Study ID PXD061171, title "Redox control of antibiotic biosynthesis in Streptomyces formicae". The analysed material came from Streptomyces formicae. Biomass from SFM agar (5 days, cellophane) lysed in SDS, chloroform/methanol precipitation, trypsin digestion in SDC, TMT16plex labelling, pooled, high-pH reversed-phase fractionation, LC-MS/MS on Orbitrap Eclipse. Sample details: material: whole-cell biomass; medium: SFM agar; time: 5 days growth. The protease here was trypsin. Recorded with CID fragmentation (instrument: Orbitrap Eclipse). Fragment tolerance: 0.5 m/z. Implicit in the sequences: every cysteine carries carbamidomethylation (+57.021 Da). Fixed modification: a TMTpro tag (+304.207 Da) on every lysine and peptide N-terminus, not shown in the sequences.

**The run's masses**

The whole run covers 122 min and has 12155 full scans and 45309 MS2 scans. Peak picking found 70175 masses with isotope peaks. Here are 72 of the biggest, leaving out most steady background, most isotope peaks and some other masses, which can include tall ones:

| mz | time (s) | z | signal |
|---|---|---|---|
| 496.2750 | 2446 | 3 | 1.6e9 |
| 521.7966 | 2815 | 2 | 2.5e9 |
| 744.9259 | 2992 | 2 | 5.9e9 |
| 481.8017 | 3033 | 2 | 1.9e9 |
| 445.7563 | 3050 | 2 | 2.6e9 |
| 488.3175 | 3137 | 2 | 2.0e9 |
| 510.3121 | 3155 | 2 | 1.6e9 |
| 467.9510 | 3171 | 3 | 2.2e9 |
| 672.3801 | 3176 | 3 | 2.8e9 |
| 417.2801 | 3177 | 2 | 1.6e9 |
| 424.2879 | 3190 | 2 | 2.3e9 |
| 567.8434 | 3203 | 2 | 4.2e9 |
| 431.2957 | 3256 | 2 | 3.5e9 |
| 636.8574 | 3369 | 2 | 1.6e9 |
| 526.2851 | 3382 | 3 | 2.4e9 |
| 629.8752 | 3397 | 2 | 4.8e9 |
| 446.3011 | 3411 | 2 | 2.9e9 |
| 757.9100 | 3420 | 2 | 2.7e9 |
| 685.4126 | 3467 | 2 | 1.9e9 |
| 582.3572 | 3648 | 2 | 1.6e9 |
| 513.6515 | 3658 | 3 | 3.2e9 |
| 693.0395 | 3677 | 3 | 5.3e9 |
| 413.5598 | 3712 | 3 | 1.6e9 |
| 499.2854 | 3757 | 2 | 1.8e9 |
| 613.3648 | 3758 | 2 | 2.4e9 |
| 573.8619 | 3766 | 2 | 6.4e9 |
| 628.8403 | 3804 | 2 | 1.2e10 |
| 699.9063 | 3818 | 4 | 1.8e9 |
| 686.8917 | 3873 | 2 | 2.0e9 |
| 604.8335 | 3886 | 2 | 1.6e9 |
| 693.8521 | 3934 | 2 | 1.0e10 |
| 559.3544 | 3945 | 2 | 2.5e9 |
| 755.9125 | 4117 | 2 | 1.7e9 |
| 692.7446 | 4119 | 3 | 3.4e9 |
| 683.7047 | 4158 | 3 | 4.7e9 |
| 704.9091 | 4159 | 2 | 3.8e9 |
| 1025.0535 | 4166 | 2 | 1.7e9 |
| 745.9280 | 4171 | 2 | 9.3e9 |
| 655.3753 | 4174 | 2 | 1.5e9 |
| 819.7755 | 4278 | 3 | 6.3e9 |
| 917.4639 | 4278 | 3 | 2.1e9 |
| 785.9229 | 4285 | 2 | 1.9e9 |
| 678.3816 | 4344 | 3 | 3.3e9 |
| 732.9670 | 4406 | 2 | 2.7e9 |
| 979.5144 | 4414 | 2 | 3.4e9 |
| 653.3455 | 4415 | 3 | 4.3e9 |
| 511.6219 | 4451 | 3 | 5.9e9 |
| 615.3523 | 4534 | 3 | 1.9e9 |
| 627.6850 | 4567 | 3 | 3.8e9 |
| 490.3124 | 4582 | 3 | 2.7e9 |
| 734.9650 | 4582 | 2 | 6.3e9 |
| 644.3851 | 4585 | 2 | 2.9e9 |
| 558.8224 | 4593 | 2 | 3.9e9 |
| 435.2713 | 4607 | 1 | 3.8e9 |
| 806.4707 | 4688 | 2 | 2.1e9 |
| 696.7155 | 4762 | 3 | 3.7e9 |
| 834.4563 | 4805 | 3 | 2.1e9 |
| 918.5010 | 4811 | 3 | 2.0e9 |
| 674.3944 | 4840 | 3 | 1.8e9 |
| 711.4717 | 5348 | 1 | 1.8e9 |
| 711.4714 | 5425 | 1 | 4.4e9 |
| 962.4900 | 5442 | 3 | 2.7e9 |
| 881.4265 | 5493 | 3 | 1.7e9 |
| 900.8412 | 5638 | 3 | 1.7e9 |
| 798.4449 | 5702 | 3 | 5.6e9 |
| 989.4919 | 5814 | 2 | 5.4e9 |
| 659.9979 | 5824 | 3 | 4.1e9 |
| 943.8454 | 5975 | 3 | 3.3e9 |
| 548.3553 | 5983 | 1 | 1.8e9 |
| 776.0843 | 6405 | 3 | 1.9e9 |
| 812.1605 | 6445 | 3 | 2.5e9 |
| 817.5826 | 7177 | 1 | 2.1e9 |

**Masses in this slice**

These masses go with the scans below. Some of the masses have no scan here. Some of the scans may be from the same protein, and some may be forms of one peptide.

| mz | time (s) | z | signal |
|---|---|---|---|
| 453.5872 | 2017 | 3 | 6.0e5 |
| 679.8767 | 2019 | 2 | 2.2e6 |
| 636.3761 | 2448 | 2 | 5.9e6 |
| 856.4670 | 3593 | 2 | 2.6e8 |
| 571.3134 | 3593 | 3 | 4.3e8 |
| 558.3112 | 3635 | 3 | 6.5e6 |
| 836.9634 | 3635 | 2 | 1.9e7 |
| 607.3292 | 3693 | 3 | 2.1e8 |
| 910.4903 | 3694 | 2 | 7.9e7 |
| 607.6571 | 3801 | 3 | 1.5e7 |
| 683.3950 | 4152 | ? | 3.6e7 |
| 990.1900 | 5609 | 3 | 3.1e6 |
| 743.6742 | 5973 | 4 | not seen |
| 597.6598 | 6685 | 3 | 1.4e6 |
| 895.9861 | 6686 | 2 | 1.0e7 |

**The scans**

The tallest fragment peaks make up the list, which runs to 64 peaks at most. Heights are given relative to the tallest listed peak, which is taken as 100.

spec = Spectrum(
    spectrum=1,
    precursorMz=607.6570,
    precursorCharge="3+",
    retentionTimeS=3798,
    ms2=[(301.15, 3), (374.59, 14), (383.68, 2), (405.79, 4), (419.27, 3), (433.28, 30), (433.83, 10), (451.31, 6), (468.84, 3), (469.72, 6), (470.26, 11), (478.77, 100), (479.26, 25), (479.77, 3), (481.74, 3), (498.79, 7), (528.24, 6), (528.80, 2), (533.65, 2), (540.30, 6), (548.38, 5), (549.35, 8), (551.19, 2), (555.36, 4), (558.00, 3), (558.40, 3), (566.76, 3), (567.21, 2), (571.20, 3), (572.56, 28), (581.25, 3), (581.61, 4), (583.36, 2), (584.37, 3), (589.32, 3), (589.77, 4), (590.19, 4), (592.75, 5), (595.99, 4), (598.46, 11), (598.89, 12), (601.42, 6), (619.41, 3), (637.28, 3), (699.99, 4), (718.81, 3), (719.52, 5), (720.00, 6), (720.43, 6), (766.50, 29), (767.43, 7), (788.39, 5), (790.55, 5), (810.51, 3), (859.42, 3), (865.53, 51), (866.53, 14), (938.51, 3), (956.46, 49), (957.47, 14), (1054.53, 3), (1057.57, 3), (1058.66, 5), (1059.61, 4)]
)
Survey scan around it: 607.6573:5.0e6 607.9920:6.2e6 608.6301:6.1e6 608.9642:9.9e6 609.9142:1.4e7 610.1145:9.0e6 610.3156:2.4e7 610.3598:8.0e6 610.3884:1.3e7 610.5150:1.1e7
Fragment ions:
788.39,y7
859.42,y8
956.46,y9
478.77,y9(2+)
528.24,y10(2+)
419.27,b1
619.41,b3
766.50,b4
865.53,b5
433.28,b5(2+)
598.46,y5-H2O
470.26,y4-H2O or y9-NH3(2+)
767.43,b4+i
866.53,b5+i
957.47,y9+i
Best hit: NISFVPAN(deam)GQQGQR, 0.80

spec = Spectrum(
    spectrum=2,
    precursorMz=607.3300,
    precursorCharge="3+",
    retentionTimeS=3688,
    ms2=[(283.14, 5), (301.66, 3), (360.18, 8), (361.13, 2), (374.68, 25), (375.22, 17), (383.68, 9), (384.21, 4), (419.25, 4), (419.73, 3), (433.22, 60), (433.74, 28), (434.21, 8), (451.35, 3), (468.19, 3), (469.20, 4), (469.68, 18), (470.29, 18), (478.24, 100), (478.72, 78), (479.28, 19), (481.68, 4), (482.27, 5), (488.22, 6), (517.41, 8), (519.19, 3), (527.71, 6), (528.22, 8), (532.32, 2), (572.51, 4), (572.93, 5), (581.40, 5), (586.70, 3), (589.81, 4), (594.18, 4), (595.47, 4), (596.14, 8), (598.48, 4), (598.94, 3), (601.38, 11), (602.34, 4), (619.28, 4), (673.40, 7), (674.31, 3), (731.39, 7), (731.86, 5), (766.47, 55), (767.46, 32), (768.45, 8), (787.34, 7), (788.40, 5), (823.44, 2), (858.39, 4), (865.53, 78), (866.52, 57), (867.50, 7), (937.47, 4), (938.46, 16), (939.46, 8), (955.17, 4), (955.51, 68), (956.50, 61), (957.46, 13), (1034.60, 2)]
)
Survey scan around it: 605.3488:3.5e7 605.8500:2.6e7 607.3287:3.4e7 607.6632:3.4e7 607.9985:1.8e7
Fragment ions:
360.18,y3
488.22,y4
673.40,y6
787.34,y7
858.39,y8
955.51,y9
478.24,y9(2+)
528.22,y10(2+)
419.25,b1
532.32,b2
619.28,b3
766.47,b4
865.53,b5
470.29,y4-H2O
938.46,y9-NH3
361.13,y3+i
674.31,y6+i
767.46,b4+i
939.46,y9-NH3+i
Best hit: NISFVPANGQQGQR, 0.99

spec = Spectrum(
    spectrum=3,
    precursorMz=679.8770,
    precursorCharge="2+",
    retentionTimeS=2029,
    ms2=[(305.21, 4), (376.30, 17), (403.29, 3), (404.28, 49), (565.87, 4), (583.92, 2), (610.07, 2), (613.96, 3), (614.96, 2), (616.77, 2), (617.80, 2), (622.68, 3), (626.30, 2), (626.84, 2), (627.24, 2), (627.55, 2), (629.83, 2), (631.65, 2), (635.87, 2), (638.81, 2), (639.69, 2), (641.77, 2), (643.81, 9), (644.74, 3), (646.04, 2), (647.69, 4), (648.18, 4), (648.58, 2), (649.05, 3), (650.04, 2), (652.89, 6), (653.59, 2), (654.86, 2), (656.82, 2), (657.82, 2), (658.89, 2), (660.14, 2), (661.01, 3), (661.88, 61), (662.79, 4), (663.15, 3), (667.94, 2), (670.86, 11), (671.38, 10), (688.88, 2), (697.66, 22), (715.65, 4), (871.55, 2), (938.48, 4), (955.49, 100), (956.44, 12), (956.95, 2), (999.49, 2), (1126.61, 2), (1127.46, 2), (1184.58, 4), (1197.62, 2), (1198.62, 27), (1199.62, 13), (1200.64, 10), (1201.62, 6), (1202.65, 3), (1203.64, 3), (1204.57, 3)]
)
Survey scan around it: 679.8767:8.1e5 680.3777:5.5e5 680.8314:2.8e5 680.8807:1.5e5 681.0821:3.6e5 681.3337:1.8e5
Fragment ions:
955.49,y9
404.28,b1
871.55,b6
999.49,b7
1184.58,b9
938.48,y9-NH3
376.30,a1
670.86,precursor-H2O(2+)
956.44,y9+i
Best hit: VPANGQQGQR, 0.95

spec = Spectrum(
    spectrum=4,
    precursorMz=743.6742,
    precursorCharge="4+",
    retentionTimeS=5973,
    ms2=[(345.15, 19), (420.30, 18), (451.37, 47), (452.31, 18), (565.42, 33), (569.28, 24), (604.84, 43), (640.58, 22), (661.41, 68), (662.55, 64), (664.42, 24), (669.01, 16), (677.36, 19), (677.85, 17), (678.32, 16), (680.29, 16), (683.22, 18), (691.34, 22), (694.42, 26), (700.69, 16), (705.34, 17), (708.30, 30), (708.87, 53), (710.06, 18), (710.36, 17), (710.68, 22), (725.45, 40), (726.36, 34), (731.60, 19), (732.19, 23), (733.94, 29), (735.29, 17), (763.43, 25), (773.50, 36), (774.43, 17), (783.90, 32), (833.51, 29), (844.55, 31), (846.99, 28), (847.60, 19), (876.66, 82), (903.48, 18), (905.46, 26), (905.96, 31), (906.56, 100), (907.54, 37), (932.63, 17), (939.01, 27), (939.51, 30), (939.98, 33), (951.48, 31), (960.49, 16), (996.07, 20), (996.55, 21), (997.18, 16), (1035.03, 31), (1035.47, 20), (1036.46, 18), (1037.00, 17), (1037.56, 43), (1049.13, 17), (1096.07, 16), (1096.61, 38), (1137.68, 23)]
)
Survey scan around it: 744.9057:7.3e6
Fragment ions:
345.15,y3
725.45,y7
604.84,y11(2+)
640.58,y12(2+)
833.51,y16(2+)
951.48,y18(2+)
733.94,y21(3+)
773.50,b5
846.99,b14(2+)
939.98,b16(2+)
996.55,b17(2+)
876.66,b23(3+)
774.43,b5+i
Best hit: RGPTGTVPVHATTLADLVRPPADGLR, 0.90

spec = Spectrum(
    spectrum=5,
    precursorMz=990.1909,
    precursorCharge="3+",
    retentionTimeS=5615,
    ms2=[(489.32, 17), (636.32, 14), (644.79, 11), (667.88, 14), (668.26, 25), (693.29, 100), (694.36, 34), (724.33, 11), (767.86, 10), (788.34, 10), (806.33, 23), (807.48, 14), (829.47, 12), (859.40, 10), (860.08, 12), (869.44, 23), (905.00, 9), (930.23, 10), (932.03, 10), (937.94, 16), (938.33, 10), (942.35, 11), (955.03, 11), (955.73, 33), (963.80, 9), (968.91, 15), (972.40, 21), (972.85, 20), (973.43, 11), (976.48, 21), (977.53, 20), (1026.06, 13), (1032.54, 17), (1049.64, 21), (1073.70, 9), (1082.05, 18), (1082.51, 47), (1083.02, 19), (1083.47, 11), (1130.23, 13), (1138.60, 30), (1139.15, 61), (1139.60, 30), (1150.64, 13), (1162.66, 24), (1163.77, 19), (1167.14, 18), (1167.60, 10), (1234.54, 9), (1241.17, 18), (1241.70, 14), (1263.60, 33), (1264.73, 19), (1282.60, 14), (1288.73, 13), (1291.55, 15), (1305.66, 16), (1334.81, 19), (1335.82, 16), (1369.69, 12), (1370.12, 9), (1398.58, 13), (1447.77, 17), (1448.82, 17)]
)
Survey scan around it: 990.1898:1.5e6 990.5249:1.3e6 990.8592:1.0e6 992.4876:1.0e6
Fragment ions:
636.32,y6
693.29,y7
806.33,y8
976.48,y10
1162.66,y12
1049.64,b8
1150.64,b9
1263.60,b10
1334.81,b11
1447.77,b12
1082.51,b21(2+)
1138.60,b22(2+)
1167.14,b23(2+)
788.34,y8-H2O
489.32,y5 or b2
694.36,y7+i
807.48,y8+i
1163.77,y12+i
1264.73,b10+i
1335.82,b11+i
1448.82,b12+i
Best hit: ALTSGDTVTLALSGSGAGEGLIGFEGAGR, 0.90

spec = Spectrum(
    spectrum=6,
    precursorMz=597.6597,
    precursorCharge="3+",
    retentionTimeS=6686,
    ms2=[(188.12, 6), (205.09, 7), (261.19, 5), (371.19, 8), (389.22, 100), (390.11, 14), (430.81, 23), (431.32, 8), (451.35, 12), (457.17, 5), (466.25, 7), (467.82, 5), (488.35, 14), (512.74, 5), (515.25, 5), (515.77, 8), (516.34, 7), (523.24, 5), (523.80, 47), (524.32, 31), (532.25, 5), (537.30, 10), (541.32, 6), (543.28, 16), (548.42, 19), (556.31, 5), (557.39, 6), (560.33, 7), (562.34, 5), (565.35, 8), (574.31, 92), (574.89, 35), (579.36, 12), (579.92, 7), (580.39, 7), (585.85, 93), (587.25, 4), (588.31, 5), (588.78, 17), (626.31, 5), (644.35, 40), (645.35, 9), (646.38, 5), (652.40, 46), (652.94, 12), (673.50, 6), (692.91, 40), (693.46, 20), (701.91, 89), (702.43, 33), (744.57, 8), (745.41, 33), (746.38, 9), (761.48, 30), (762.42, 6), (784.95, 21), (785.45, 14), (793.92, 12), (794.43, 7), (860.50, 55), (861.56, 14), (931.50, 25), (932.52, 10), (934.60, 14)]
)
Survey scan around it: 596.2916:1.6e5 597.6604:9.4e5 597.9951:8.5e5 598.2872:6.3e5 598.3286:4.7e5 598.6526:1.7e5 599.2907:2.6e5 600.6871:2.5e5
Fragment ions:
205.09,y1
389.22,y3
488.35,y4
587.25,y5
644.35,y6
745.41,y7
931.50,y8
761.48,b4
860.50,b5
430.81,b5(2+)
523.80,b6(2+)
574.31,b7(2+)
652.40,b9(2+)
701.91,b10(2+)
793.92,b12(2+)
371.19,y3-H2O
626.31,y6-H2O
565.35,b7-H2O(2+)
692.91,b10-H2O(2+)
784.95,b12-H2O(2+)
390.11,y3+i
645.35,y6+i
746.38,y7+i
762.42,b4+i
861.56,b5+i
932.52,y8+i
Best hit: LDLDVWTGVVPSW, 0.99

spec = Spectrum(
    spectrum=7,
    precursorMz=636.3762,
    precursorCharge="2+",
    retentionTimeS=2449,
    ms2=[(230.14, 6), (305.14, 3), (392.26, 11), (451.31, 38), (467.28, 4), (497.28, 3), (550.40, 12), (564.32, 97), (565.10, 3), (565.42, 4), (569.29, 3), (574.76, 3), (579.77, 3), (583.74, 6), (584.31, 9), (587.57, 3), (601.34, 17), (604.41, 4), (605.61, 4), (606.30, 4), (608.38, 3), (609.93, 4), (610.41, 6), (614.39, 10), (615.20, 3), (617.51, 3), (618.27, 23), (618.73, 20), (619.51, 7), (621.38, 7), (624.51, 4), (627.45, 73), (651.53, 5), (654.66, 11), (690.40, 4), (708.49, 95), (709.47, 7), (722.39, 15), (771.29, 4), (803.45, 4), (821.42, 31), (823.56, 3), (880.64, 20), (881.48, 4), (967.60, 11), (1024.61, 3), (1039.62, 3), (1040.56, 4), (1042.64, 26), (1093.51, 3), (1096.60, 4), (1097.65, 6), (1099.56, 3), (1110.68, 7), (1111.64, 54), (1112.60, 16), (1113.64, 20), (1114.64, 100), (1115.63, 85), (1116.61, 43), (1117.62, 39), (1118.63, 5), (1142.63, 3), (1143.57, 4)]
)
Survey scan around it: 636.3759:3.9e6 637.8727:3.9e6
Fragment ions:
451.31,y1
550.40,y2
651.53,y3
708.49,y4
823.56,y5
880.64,y6
392.26,b1
564.32,b3
621.38,b4
722.39,b5
821.42,b6
690.40,y4-H2O
803.45,b6-H2O
627.45,precursor-H2O(2+)
709.47,y4+i
881.48,y6+i
Best hit: SGDGTVK, 0.99

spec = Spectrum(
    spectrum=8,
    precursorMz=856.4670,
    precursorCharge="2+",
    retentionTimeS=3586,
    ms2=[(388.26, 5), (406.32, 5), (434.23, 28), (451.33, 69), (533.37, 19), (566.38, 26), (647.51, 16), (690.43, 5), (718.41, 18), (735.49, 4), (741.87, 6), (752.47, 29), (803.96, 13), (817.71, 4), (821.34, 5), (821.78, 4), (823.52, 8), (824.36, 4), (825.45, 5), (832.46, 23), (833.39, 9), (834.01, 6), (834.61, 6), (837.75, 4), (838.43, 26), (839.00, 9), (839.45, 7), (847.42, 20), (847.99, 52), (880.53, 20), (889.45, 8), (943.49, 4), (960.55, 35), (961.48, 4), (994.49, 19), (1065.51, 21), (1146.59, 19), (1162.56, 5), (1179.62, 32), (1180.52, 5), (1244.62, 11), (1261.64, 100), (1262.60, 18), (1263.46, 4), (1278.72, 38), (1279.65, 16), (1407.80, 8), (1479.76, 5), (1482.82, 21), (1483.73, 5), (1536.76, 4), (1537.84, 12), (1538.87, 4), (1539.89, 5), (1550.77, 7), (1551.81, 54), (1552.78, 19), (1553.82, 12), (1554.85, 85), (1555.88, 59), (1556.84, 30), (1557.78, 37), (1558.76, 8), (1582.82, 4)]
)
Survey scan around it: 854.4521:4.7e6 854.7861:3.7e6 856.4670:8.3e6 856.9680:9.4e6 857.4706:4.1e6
Fragment ions:
451.33,y1
566.38,y2
752.47,y3
823.52,y4
880.53,y5
994.49,y6
1065.51,y7
1179.62,y8
1278.72,y9
434.23,b1
533.37,b2
647.51,b3
718.41,b4
832.46,b5
889.45,b6
960.55,b7
1146.59,b8
1261.64,b9
735.49,y3-NH3
1162.56,y8-NH3
943.49,b7-NH3
1244.62,b9-NH3
406.32,a1
690.43,a4
847.42,precursor-H2O(2+)
824.36,y4+i
833.39,b5+i
961.48,b7+i
1180.52,y8+i
1262.60,b9+i
1279.65,y9+i
Best hit: EVNANGAWDK, 0.99

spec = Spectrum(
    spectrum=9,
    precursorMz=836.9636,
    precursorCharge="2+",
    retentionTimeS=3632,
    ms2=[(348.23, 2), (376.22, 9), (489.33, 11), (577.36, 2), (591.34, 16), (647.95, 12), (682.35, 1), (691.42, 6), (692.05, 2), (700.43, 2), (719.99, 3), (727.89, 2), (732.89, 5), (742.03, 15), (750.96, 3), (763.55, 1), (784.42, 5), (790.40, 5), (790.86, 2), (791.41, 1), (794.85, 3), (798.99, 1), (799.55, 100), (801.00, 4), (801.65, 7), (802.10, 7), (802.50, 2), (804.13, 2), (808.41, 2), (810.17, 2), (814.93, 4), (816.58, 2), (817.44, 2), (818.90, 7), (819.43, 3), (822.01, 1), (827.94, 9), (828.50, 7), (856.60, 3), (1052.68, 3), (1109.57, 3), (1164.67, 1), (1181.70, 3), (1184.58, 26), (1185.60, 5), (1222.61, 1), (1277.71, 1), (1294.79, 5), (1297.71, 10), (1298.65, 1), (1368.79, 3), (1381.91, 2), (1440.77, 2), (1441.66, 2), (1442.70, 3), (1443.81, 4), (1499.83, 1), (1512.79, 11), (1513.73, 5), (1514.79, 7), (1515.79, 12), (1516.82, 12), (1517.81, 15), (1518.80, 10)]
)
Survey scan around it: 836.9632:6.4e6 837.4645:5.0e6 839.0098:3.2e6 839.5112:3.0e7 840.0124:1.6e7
Fragment ions:
1184.58,y11
1297.71,y12
376.22,b1
489.33,b2
700.43,b4
856.60,b5
1052.68,b7
1181.70,b8
591.34,b8(2+)
1294.79,b9
647.95,b9(2+)
691.42,b10(2+)
742.03,b11(2+)
799.55,b12(2+)
1164.67,b8-NH3
1277.71,b9-NH3
348.23,a1
827.94,precursor-H2O(2+)
1185.60,y11+i
1298.65,y12+i
Best hit: ALPNRPVEISTDG, 0.99

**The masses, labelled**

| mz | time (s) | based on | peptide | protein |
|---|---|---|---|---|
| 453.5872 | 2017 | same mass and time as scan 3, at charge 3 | VPANGQQGQR | Uncharacterized protein (A0A291QIV9) |
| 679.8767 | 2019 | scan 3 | VPANGQQGQR | Uncharacterized protein (A0A291QIV9) |
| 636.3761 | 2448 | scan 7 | SGDGTVK | SD-repeat containing protein B domain-containing protein (A0A291Q152) |
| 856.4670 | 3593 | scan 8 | EVNANGAWDK | SD-repeat containing protein B domain-containing protein (A0A291Q152) |
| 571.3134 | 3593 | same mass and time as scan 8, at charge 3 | EVNANGAWDK | SD-repeat containing protein B domain-containing protein (A0A291Q152) |
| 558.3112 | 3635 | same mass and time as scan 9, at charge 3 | ALPNRPVEISTDG | Beta sliding clamp (A0A291QBJ8) |
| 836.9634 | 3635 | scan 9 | ALPNRPVEISTDG | Beta sliding clamp (A0A291QBJ8) |
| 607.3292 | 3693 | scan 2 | NISFVPANGQQGQR | Uncharacterized protein (A0A291QIV9) |
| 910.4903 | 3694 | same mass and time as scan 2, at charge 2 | NISFVPANGQQGQR | Uncharacterized protein (A0A291QIV9) |
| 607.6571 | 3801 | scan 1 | NISFVPAN(deam)GQQGQR (uncertain) | Uncharacterized protein (A0A291QIV9), if the peptide is right |
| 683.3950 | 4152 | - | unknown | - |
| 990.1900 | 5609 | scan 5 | ALTSGDTVTLALSGSGAGEGLIGFEGAGR | Beta sliding clamp (A0A291QBJ8) |
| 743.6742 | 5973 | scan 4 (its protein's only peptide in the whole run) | RGPTGTVPVHATTLADLVRPPADGLR | Outer membrane protein romA (A0A291QKX1) (rests on one peptide) |
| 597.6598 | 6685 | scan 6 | LDLDVWTGVVPSW | Uncharacterized protein (A0A291QIV9) |
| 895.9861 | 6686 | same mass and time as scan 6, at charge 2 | LDLDVWTGVVPSW | Uncharacterized protein (A0A291QIV9) |

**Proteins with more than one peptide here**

- Scans 2, 3 and 6: 3 peptides of Uncharacterized protein (KY5_6406c, A0A291QIV9). These scans cover residues 77-90 and 155-167 of its 200 residues. Scan 1 may belong here too.
- Scans 5 and 9: 2 peptides of Beta sliding clamp (KY5_4063, A0A291QBJ8). These scans cover residues 80-92 and 205-233 of its 376 residues.
- Scans 7 and 8: 2 peptides of SD-repeat containing protein B domain-containing protein (KY5_0206c, A0A291Q152). These scans cover residues 45-51 and 57-66 of its 953 residues.